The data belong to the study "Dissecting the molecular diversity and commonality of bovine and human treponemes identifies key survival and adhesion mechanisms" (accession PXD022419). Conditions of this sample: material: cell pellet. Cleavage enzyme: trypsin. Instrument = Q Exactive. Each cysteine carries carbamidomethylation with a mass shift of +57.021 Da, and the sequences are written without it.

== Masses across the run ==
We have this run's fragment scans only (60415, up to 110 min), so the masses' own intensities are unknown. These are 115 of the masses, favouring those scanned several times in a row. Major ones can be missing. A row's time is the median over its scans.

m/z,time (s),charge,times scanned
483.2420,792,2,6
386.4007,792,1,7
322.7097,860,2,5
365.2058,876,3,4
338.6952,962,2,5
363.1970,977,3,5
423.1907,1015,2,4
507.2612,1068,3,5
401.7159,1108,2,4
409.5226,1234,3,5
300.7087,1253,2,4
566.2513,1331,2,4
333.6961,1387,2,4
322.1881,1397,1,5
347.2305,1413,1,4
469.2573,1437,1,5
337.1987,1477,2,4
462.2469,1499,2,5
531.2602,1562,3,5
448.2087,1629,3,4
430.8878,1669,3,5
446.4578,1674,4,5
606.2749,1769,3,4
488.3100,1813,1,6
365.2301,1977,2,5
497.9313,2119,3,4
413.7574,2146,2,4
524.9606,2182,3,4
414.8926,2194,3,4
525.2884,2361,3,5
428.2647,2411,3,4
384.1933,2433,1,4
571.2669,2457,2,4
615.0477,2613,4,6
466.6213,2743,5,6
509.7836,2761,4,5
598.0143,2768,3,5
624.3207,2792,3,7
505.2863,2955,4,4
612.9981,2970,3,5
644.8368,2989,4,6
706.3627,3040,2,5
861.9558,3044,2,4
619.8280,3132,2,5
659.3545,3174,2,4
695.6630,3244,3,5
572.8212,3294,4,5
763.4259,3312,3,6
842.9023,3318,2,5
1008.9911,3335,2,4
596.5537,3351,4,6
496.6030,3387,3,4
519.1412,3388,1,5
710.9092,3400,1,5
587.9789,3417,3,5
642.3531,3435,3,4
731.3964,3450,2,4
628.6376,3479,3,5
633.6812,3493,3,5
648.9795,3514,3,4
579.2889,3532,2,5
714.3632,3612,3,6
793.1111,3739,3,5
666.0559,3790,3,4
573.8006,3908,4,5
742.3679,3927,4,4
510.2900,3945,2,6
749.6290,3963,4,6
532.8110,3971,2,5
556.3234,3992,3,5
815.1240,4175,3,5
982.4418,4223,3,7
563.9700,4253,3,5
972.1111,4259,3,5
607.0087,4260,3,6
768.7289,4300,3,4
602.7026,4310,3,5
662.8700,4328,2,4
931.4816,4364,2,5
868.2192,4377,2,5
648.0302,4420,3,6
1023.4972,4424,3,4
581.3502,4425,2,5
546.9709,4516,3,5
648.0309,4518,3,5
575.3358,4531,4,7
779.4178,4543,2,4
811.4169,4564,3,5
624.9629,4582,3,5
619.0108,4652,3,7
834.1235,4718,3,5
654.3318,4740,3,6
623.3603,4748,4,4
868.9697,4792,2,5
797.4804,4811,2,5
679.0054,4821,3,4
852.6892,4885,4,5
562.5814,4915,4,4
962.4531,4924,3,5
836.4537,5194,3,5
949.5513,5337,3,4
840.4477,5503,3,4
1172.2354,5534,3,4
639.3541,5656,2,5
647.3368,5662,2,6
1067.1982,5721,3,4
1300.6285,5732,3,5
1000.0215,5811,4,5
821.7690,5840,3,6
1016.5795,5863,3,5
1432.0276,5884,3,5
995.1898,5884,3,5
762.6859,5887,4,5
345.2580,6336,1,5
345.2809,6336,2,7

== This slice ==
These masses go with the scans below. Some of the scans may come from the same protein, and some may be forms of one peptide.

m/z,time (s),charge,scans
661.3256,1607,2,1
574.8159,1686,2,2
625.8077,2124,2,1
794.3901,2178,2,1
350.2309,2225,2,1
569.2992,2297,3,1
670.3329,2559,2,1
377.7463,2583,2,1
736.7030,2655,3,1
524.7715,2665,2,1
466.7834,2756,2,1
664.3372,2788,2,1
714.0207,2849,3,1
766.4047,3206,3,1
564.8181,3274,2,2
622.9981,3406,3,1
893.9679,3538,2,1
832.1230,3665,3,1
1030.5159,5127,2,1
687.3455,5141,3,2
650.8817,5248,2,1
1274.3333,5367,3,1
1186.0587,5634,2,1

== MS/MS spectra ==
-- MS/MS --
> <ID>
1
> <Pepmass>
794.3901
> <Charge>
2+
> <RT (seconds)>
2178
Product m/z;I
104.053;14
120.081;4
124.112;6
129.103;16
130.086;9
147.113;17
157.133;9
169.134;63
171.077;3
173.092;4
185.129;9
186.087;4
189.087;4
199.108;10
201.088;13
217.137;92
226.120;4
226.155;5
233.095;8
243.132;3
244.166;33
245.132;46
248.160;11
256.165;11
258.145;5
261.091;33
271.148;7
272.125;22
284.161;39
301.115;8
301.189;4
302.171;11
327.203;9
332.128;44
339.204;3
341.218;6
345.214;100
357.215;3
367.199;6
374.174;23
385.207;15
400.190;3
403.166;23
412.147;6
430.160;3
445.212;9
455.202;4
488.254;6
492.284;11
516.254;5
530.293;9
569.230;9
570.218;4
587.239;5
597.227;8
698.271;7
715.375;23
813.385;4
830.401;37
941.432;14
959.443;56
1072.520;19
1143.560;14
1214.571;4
Best hit: no confident match

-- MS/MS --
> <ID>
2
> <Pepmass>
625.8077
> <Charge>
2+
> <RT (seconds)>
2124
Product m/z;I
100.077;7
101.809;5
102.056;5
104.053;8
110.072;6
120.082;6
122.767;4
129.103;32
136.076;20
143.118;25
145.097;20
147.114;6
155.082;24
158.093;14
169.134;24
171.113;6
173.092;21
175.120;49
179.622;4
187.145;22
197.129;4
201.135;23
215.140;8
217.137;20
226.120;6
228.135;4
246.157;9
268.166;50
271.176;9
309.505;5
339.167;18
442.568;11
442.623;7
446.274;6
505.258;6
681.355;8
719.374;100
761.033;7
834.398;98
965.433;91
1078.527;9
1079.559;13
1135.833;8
Best hit: ATLMN[Deamidated]GSETVAR (confident, 99%)
Fragment annotation: imm E 102.056, imm M 104.053, internal VA-CO 143.118, a2 145.097, b2-H2O 155.082, y1-NH3 158.093, internal VA 171.113, b2 173.092, y1 175.120, internal TL-CO 187.145, internal TL-H2O 197.129, internal TL 215.140, y2 246.157, b3-H2O 268.166, y4 446.274, y7 719.374, y8 834.398, y9 965.433, y10 1078.527

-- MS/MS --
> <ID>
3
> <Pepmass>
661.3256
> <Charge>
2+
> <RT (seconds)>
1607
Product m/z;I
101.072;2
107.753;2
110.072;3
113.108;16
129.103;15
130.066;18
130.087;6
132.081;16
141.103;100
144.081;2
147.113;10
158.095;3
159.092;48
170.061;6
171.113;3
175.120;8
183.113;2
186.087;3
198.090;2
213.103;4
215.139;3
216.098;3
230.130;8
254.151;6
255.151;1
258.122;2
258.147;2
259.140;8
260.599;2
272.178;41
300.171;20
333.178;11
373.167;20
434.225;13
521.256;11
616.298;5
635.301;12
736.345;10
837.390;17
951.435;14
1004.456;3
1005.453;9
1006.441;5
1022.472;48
Best hit: IWANTTNSTGEK (confident, 99%)
Fragment annotation: y1-H2O 129.103, y1-NH3 130.087, y1 147.113, imm W 159.092, internal AN 186.087, internal NT 216.098, internal WA-CO 230.130, internal WA 258.122, y2-H2O 258.147, a2 272.178, b2 300.171, y3 333.178, y4 434.225, y5 521.256, y6 635.301, y7 736.345, y8 837.390, y9 951.435, y10-H2O 1004.456, y10-NH3 1005.453, y10 1022.472

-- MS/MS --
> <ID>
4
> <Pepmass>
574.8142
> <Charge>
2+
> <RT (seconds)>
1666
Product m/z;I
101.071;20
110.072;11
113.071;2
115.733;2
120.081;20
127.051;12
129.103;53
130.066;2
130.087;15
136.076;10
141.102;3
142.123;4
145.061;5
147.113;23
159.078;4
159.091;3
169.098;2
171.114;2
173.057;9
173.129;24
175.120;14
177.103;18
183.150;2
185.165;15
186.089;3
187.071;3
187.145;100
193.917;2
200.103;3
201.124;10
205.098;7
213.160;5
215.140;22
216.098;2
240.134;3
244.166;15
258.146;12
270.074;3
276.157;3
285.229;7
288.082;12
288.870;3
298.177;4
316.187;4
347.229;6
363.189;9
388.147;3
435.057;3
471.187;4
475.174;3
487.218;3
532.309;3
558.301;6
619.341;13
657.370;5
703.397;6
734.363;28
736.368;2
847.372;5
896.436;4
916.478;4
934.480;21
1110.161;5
Best hit: TLTVDSGQTVK (confident, 99%)
Fragment annotation: imm Q 101.071, internal SG-H2O 127.051, y1-H2O 129.103, y1-NH3 130.087, internal SG 145.061, y1 147.113, internal TV-CO 173.129, internal GQ 186.089, a2 187.145, internal TV 201.124, b2 215.140, y5-NH3^2+ 258.146, b3-H2O 298.177, b3 316.187, y3 347.229, internal DSGQ 388.147, y5 532.309, y6 619.341, y7 734.363, y9-H2O 916.478, y9 934.480

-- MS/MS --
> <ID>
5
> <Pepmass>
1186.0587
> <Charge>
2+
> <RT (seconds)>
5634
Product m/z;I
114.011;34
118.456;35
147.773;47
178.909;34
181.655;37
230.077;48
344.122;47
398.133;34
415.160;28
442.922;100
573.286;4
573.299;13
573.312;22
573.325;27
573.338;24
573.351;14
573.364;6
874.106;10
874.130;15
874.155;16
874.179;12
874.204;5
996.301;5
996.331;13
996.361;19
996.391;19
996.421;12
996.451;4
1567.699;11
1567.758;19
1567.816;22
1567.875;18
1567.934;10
Best hit: DNNAWATFMDIINEYPESLK (possible, 60%)
Fragment annotation: b2 230.077, b3 344.122, b4-NH3 398.133, b4 415.160, y5 573.325

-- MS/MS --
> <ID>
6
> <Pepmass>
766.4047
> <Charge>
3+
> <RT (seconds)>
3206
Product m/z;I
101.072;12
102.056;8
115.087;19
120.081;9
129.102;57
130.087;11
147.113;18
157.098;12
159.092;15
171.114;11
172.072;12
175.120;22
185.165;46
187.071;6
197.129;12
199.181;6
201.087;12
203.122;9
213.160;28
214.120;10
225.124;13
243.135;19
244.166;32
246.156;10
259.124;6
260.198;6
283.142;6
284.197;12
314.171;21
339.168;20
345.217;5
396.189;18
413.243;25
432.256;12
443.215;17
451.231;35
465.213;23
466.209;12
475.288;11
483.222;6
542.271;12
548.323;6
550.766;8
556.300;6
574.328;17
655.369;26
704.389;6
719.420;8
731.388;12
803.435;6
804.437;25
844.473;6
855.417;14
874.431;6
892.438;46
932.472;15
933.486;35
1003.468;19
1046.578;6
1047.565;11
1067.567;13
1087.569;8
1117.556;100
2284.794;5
Best hit: VIAEIEIQNGLPQGSGSENTIK (probable, 90%)
Fragment annotation: imm Q 101.072, imm E 102.056, y1-H2O 129.102, y1-NH3 130.087, y1 147.113, a2 185.165, b2 213.160, y2 260.198, internal PQG 283.142, b3 284.197, internal IAE 314.171, b4 413.243, internal AEIE 443.215, y4 475.288, y11-NH3^2+ 550.766, b6 655.369, y9-H2O 874.431, y9 892.438, y10-NH3 1003.468, b10 1067.567, y11 1117.556

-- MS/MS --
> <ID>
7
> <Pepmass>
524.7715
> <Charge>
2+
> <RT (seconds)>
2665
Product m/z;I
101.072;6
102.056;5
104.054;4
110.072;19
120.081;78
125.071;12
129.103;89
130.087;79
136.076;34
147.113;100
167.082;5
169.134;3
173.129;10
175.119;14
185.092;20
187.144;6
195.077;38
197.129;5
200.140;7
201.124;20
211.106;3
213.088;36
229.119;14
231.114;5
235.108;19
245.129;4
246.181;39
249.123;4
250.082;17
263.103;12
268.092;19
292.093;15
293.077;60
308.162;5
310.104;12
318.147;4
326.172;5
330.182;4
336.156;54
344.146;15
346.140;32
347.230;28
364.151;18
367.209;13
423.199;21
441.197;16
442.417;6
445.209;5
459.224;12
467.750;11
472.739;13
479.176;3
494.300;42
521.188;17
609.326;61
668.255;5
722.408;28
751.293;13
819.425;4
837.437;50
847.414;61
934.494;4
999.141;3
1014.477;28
Best hit: NPDIDFTVK (confident, 99%)
Fragment annotation: imm F 120.081, y1-H2O 129.103, y1-NH3 130.087, y1 147.113, internal TV-CO 173.129, internal PD-CO 185.092, b2-NH3 195.077, internal TV 201.124, internal PD 213.088, internal DI 229.119, internal FT-H2O 231.114, internal DF-CO 235.108, y2 246.181, internal FT 249.123, internal DF 263.103, b3-NH3 310.104, internal PDI 326.172, internal DID 344.146, internal DFT-H2O 346.140, y3 347.230, internal DFT 364.151, internal PDID 441.197, y8^2+ 467.750, y4 494.300, y5 609.326, y6 722.408, y7-H2O 819.425, y7 837.437, y8 934.494

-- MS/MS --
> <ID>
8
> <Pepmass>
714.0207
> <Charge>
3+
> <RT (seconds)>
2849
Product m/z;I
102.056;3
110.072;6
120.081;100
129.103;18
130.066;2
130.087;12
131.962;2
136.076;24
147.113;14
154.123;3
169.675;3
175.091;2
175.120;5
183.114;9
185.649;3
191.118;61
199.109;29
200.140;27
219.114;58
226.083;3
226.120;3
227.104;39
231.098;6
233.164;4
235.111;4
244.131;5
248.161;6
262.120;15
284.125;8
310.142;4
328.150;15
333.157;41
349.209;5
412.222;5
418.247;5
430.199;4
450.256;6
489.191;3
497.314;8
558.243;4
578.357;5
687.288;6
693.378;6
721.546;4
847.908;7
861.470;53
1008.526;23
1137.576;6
Best hit: AFNIPETTEEFPADKTTTK (confident, 99%)
Fragment annotation: imm E 102.056, imm F 120.081, y1-H2O 129.103, y1-NH3 130.087, y1 147.113, a2 191.118, internal PE-CO 199.109, b2 219.114, internal PE 227.104, internal ET 231.098, internal DK 244.131, y2 248.161, internal FN 262.120, internal PAD 284.125, internal PET-H2O 310.142, internal PET 328.150, b3 333.157, y3 349.209, internal PADK 412.222, y4 450.256, internal PETTE 558.243, y5 578.357, internal PETTEE 687.288, y6 693.378, y15^2+ 847.908, y8 861.470, y9 1008.526, y10 1137.576

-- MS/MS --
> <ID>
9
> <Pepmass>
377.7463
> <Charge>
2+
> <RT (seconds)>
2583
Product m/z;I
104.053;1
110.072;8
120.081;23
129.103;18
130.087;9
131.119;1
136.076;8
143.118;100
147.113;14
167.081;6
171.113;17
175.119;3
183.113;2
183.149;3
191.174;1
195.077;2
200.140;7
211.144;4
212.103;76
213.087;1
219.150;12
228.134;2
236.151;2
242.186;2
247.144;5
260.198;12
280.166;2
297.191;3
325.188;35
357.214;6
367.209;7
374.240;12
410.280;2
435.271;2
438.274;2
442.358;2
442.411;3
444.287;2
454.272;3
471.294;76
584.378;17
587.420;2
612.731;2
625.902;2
Best hit: GIIPNIK (confident, 99%)
Fragment annotation: y1-H2O 129.103, y1-NH3 130.087, a2 143.118, y1 147.113, b2 171.113, internal IP-CO 183.149, internal NI-CO 200.140, internal IP 211.144, internal PN 212.103, internal NI 228.134, y4^2+ 236.151, y2-H2O 242.186, y2 260.198, internal IPN 325.188, y3-NH3 357.214, y3 374.240, internal IIPN 438.274, y4-NH3 454.272, y4 471.294, y5 584.378

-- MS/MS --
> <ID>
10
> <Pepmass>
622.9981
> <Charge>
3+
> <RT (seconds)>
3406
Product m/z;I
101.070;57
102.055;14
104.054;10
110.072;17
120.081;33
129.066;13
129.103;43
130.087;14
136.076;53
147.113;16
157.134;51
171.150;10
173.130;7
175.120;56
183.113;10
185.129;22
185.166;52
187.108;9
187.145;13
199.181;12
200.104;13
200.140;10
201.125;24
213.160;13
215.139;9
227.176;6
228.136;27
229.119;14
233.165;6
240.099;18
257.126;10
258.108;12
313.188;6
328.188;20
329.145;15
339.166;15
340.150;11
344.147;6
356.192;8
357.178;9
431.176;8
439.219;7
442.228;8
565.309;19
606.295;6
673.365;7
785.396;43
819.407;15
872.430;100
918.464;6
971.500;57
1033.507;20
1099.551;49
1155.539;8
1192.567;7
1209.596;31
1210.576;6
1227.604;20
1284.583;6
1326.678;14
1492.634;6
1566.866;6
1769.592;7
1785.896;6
Best hit: LAQEVVQQVSGYFKDR (confident, 99%)
Fragment annotation: imm Q 101.070, imm E 102.055, imm F 120.081, imm Y 136.076, a2 157.134, y1 175.120, b2 185.129, internal VS 187.108, internal AQ 200.104, internal VQ-CO 200.140, internal EV-CO 201.125, internal VQ 228.136, internal EV 229.119, internal QE-H2O 240.099, internal QQ 257.126, internal QE 258.108, b3 313.188, internal EVV 328.188, internal AQE 329.145, internal QEV-H2O 339.166, internal VQQ 356.192, internal QEV 357.178, b4 442.228, y4 565.309, y6 785.396, y7 872.430, y8 971.500, y9 1099.551, y10-H2O 1209.596, y10-NH3 1210.576, y10 1227.604, y11 1326.678

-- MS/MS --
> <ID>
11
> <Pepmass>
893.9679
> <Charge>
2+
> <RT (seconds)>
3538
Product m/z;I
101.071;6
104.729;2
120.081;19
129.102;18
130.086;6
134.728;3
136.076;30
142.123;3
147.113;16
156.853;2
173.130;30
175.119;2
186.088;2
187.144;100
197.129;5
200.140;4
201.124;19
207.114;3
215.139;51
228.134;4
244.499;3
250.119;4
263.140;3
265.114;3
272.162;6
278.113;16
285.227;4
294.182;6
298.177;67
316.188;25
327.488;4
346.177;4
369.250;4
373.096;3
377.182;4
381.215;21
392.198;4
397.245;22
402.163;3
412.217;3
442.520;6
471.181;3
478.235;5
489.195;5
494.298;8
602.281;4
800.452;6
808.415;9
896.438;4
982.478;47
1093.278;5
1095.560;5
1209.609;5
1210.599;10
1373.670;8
Best hit: TITVYNISSGQELSFK (confident, 99%)
Fragment annotation: imm Q 101.071, imm F 120.081, y1-H2O 129.102, y1-NH3 130.086, imm Y 136.076, y1 147.113, internal TV-CO 173.130, internal GQ 186.088, a2 187.144, b2-H2O 197.129, internal NI-CO 200.140, internal TV 201.124, b2 215.139, internal NI 228.134, internal YN-CO 250.119, internal VY 263.140, internal YN 278.113, y2 294.182, b3-H2O 298.177, b3 316.188, internal VYN 377.182, y3 381.215, b4-H2O 397.245, internal SGQE 402.163, y4 494.298, y7 808.415, y9 982.478, y10 1095.560, y11 1209.609

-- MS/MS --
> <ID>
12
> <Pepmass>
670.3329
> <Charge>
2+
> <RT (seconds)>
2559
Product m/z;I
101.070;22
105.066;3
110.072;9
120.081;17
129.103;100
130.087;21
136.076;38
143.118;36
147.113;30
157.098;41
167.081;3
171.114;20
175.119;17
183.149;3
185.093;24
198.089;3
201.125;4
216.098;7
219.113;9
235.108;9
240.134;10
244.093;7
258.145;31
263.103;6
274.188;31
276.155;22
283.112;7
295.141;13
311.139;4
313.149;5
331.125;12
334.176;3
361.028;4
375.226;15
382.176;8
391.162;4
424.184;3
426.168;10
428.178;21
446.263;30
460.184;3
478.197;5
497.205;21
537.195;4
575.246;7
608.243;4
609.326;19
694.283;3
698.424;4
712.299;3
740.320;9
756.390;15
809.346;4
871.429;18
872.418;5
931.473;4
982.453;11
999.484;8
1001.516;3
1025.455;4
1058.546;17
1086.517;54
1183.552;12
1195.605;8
Best hit: GVPSQDFYAVEK (confident, 99%)
Fragment annotation: imm Q 101.070, imm F 120.081, a2 129.103, y1-NH3 130.087, imm Y 136.076, internal AV-CO 143.118, y1 147.113, b2 157.098, internal PS-H2O 167.081, internal AV 171.114, internal PS 185.093, internal SQ-H2O 198.089, internal SQ 216.098, internal YA 235.108, internal QD 244.093, y2-H2O 258.145, internal DF 263.103, y2 276.155, internal PSQ-H2O 295.141, internal FY 311.139, internal PSQ 313.149, internal SQD 331.125, internal YAV 334.176, y3 375.226, internal FYA 382.176, internal QDF 391.162, internal DFY 426.168, internal PSQD 428.178, y4 446.263, internal SQDF 478.197, internal DFYA 497.205, internal PSQDF 575.246, y5 609.326, y6 756.390, y7 871.429, y8-NH3 982.453, y8 999.484, y9 1086.517, y10 1183.552

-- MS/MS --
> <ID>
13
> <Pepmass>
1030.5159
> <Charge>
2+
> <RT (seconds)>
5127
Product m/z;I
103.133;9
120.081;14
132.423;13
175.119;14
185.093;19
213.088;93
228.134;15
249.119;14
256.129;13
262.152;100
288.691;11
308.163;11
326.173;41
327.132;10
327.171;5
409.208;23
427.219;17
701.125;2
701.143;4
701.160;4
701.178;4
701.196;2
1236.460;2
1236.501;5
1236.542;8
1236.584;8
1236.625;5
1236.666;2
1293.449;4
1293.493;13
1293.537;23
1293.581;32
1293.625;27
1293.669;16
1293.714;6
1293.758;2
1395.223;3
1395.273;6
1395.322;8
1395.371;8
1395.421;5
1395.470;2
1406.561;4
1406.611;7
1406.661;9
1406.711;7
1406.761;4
Best hit: LNPDLTIGGIFFTMYDSR (probable, 90%)
Fragment annotation: imm F 120.081, y1 175.119, b2 228.134, y2 262.152, b3-NH3 308.163, internal PDL 326.173, internal NPD 327.132, internal PDLT 427.219, y10 1236.584, y11 1293.581, y12 1406.661

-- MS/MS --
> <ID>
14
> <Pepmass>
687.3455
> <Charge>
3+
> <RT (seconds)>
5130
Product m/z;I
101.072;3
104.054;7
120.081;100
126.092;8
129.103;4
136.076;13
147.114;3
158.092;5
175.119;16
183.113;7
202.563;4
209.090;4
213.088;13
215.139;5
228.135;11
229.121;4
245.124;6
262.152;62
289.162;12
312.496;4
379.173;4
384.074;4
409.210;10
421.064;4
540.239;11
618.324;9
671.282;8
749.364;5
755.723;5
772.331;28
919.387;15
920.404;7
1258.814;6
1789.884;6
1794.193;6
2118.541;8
The same neutral mass as scan 13, at another charge and at about the same time. Shared peaks include scan 13's b2, y1 and y2.
Best hit: LNPDLTIGGIFFTMYDSR (probable, 90%)
Fragment annotation: imm M 104.054, imm F 120.081, imm Y 136.076, y1-NH3 158.092, y1 175.119, internal PD 213.088, internal LT 215.139, b2 228.135, y2-NH3 245.124, y2 262.152, y4 540.239, y5 671.282, y6 772.331, y7 919.387

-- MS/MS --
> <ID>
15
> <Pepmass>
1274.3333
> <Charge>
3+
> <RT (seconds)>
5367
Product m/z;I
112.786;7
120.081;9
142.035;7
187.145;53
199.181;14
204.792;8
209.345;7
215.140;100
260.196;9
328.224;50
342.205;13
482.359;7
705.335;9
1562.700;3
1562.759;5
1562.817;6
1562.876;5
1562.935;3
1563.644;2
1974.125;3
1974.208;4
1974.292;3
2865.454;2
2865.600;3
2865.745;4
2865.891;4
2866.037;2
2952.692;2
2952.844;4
Best hit: TLLIDFDPQGNMSSGVGIANVKPTIYDLLAEASEIK selected as M+1 (possible, 55%)
Fragment annotation: imm F 120.081, a2 187.145, b2 215.140, y2 260.196, b3 328.224, internal LID 342.205, y14 1562.817

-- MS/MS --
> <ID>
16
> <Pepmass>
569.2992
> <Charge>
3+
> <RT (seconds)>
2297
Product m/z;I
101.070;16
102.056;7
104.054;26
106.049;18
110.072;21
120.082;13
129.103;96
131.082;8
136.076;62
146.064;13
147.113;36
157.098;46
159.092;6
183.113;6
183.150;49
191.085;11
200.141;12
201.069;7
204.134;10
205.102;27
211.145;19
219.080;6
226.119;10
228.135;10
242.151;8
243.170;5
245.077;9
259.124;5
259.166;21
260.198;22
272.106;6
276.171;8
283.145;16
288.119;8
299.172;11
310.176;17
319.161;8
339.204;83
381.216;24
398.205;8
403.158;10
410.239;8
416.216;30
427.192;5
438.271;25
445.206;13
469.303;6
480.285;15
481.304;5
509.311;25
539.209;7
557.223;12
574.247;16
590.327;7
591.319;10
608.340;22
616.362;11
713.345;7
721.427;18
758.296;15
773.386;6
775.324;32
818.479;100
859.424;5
Best hit: SNKDESNIPIQVAYK (confident, 99%)
Fragment annotation: imm Q 101.070, imm E 102.056, y1-H2O 129.103, imm Y 136.076, y1 147.113, internal QVA 299.172, y2 310.176, internal PIQ 339.204, y3 381.216, b4-H2O 427.192, internal NIPI 438.271, b4 445.206, y4 480.285, internal PIQVA 509.311, b5-NH3 557.223, b5 574.247, y5-NH3 591.319, y5 608.340, y6 721.427, b7-NH3 758.296, b7 775.324, y7 818.479

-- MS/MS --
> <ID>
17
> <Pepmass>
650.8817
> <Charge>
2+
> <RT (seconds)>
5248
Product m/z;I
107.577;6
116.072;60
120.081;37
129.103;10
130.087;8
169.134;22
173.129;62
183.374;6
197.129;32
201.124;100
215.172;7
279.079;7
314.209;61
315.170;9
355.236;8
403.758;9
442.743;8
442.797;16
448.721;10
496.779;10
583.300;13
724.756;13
Best hit: SILIPVLSNFTP (probable, 90%)
Fragment annotation: y1 116.072, imm F 120.081, internal PV-CO 169.134, a2 173.129, internal PV 197.129, b2 201.124, b3 314.209

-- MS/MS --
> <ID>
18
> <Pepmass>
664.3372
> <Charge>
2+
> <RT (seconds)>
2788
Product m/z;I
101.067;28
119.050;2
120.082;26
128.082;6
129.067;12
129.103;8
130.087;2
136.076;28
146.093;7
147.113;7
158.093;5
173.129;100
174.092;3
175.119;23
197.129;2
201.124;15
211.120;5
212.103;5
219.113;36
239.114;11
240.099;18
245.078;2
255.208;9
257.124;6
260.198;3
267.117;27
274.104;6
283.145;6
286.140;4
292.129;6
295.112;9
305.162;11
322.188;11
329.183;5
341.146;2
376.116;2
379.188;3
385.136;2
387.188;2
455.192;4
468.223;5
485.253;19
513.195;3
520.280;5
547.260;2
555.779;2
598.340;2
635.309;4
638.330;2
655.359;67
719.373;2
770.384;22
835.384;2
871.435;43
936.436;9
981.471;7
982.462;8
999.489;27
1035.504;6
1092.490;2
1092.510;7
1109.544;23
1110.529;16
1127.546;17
Best hit: SIQQTDGLYFR (confident, 99%)
Fragment annotation: imm F 120.082, imm Y 136.076, y1-NH3 158.093, a2 173.129, y1 175.119, b2 201.124, internal QQ 257.124, internal TDG 274.104, internal DGL 286.140, y2-NH3 305.162, y2 322.188, b3 329.183, internal TDGL 387.188, y3-NH3 468.223, y3 485.253, y4 598.340, y5-NH3 638.330, y5 655.359, y6 770.384, y7 871.435, y8-NH3 982.462, y8 999.489, y9-H2O 1109.544, y9-NH3 1110.529, y9 1127.546
Probably co-isolated: YMVTAEDEMLK/2 at m/z 665.31, with y1 147.113, y2 260.198, b2 295.112, y4 520.280, y5 635.309, y7 835.384, y8 936.436, y9 1035.504

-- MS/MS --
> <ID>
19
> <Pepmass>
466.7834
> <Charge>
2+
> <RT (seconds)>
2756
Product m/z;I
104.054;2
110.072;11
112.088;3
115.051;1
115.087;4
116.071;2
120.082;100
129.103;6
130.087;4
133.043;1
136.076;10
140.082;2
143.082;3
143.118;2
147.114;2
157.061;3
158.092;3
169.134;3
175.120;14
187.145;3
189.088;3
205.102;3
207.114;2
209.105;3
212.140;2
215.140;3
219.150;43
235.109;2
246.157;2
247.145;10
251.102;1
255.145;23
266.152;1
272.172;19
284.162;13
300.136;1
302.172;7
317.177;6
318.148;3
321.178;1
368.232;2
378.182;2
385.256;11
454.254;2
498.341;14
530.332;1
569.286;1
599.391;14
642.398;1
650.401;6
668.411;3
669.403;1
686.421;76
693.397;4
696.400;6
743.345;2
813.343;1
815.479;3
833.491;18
Best hit: VFSTIIPR (confident, 99%)
Fragment annotation: imm R-NH3 112.088, imm F 120.082, y1-NH3 158.092, y1 175.120, internal TI-CO 187.145, internal ST 189.088, internal FS-CO 207.114, internal TI 215.140, a2 219.150, internal FS 235.109, b2 247.145, y2-NH3 255.145, y2 272.172, internal STI-H2O 284.162, internal STI 302.172, y3-NH3 368.232, y3 385.256, y4 498.341, y5 599.391, y6-H2O 668.411, y6 686.421, y7-H2O 815.479, y7 833.491

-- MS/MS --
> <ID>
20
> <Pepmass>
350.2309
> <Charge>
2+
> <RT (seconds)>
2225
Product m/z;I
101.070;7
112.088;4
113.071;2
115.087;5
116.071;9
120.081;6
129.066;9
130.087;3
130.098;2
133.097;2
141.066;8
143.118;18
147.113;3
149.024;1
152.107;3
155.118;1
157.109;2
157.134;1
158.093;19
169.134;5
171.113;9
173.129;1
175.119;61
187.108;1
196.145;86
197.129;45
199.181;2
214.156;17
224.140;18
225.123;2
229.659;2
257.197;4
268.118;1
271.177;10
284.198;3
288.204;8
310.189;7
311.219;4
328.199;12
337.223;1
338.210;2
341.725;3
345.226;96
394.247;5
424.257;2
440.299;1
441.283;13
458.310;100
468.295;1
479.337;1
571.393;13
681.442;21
Best hit: no confident match

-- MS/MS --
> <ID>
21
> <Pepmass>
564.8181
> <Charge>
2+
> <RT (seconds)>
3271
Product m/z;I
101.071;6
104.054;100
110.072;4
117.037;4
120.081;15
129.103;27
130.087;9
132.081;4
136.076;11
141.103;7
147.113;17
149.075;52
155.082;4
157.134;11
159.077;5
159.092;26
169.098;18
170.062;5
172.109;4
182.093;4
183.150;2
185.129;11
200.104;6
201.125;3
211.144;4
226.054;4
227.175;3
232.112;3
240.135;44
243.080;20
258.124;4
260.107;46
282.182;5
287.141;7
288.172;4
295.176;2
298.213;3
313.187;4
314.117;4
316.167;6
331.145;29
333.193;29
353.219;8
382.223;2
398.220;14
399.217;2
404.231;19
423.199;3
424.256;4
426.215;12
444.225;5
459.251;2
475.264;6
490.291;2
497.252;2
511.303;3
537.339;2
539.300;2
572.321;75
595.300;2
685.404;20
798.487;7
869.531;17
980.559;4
Best hit: MQAILPAAWK (confident, 99%)
Fragment annotation: imm Q 101.071, imm M 104.054, y1-H2O 129.103, y1-NH3 130.087, internal PA-CO 141.103, y1 147.113, internal AI-CO 157.134, imm W 159.092, internal PA 169.098, internal QA-CO 172.109, internal LP-CO 183.150, internal AI 185.129, internal QA 200.104, internal LP 211.144, internal IL 227.175, a2 232.112, internal PAA 240.135, b2-NH3 243.080, internal AW 258.124, b2 260.107, internal LPA 282.182, internal AIL 298.213, internal QAI 313.187, b3-NH3 314.117, y2-NH3 316.167, b3 331.145, y2 333.193, internal LPAA 353.219, y3 404.231, b4-H2O 426.215, b4 444.225, y4 475.264, b5-H2O 539.300, y5 572.321, y6 685.404, y7 798.487, y8 869.531, y9-NH3 980.559

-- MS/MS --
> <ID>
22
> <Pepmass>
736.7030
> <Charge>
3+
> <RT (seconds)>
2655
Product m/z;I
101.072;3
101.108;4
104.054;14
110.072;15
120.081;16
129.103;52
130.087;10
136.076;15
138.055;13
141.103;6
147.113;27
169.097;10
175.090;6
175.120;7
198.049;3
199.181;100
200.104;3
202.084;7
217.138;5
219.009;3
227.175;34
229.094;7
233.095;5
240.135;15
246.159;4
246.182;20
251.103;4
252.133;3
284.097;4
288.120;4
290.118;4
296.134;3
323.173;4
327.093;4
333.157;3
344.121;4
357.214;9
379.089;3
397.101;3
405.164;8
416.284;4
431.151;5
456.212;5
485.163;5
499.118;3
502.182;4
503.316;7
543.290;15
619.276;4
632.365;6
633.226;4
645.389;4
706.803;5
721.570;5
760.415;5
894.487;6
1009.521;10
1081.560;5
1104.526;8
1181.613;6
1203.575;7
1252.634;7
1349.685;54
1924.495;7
Best hit: IIMASNNDPATADYVEKEVK (confident, 99%)
Fragment annotation: imm K 101.108, imm M 104.054, y1-H2O 129.103, y1-NH3 130.087, imm Y 136.076, internal PA-CO 141.103, y1 147.113, internal PA 169.097, a2 199.181, internal SN 202.084, b2 227.175, internal NN 229.094, y2 246.182, internal TAD 288.120, internal MAS 290.118, internal NND 344.121, y3-H2O 357.214, internal SNND 431.151, internal PATAD 456.212, y4 503.316, internal PATADY 619.276, y5 632.365, y7 894.487, y8 1009.521, y10 1181.613, y11 1252.634, y12 1349.685

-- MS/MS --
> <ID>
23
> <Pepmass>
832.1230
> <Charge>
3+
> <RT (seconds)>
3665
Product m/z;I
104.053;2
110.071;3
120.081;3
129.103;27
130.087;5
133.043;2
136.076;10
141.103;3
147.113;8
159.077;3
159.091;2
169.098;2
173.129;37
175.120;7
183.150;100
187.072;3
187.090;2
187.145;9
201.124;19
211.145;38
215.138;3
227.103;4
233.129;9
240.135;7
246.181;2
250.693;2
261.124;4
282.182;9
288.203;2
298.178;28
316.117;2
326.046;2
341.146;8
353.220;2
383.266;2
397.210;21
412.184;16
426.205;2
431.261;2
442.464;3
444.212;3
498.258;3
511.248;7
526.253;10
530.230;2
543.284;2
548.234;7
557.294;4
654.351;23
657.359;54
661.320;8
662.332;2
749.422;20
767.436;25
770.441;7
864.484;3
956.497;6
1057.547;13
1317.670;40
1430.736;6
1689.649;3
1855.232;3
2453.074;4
Best hit: SLPIPLADEKIPYTGEIPENAVK (confident, 99%)
Fragment annotation: y1-H2O 129.103, y1-NH3 130.087, imm Y 136.076, y1 147.113, a2 173.129, b2 201.124, y2 246.181, internal PLA 282.182, b3 298.178, internal ADE 316.117, internal PEN 341.146, internal PLAD 397.210, internal PENA 412.184, y4 431.261, internal ADEK 444.212, internal PENAV 511.248, internal PLADE 526.253, y5-NH3 543.284, internal PYTGE 548.234, y6 657.359, internal PYTGEI 661.320, y7 770.441, y9 956.497, y10 1057.547, y12 1317.670, y13 1430.736

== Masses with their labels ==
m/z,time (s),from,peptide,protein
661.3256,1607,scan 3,IWANTTNSTGEK,Lipoprotein (A0AAE6IR85)
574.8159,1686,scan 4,TLTVDSGQTVK,Lipoprotein (A0AAE6IR85)
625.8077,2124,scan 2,ATLMN[Deamidated]GSETVAR,Lipoprotein (A0AAE6IR85)
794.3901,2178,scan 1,unassigned,-
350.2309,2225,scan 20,unassigned,-
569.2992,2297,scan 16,SNKDESNIPIQVAYK,Lipoprotein (A0AAE6IR85)
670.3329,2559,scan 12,GVPSQDFYAVEK,Lipoprotein (A0AAE6IR85)
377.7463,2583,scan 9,GIIPNIK,Lipoprotein (A0AAE6IR85)
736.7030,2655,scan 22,IIMASNNDPATADYVEKEVK,Lipoprotein (A0AAE6IR85)
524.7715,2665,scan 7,NPDIDFTVK,Lipoprotein (A0AAE6IR85)
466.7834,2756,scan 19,VFSTIIPR,Protein Soj homolog (A0A0B7H162)
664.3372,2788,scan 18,SIQQTDGLYFR,Lipoprotein (A0AAE6IR85)
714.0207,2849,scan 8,AFNIPETTEEFPADKTTTK,Lipoprotein (A0AAE6IR85)
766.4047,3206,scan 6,VIAEIEIQNGLPQGSGSENTIK,Lipoprotein (A0AAE6IR85)
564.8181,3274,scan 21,MQAILPAAWK,Lipoprotein (A0AAE6IR85)
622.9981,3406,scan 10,LAQEVVQQVSGYFKDR,Protein Soj homolog (A0A0B7H162)
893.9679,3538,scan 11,TITVYNISSGQELSFK,Lipoprotein (A0AAE6IR85)
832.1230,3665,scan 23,SLPIPLADEKIPYTGEIPENAVK,Lipoprotein (A0AAE6IR85)
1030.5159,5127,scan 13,LNPDLTIGGIFFTMYDSR,Protein Soj homolog (A0A0B7H162)
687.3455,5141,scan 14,LNPDLTIGGIFFTMYDSR,Protein Soj homolog (A0A0B7H162)
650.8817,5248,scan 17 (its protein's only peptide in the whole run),SILIPVLSNFTP,UPF0056 membrane protein (A0A0B7H0S9) (rests on one peptide)
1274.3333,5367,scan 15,TLLIDFDPQGNMSSGVGIANVKPTIYDLLAEASEIK selected as M+1 (uncertain),"Protein Soj homolog (A0A0B7H162), if the peptide is right"
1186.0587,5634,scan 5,DNNAWATFMDIINEYPESLK (uncertain),"Lipoprotein (A0AAE6IR85), if the peptide is right"

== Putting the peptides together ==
- Scans 2, 3, 4, 6, 7, 8, 9, 11, 12, 16, 18, 21, 22 and 23: 14 peptides of Lipoprotein (FUT82_00660, A0AAE6IR85, Treponema phagedenis). These scans cover residues 210-233, 264-278, 323-339, 341-351, 441-462, 469-487, 502-510, 522-537, 548-558, 609-620, 623-642 and 645-667 of its 882 residues. Scan 5 may belong here too.
- Scans 10, 13, 14 and 19: 3 peptides of Protein Soj homolog (TPHV1_510037, A0A0B7H162, Treponema phagedenis). These scans cover residues 190-207 and 210-233 of its 274 residues. Scan 15 may belong here too.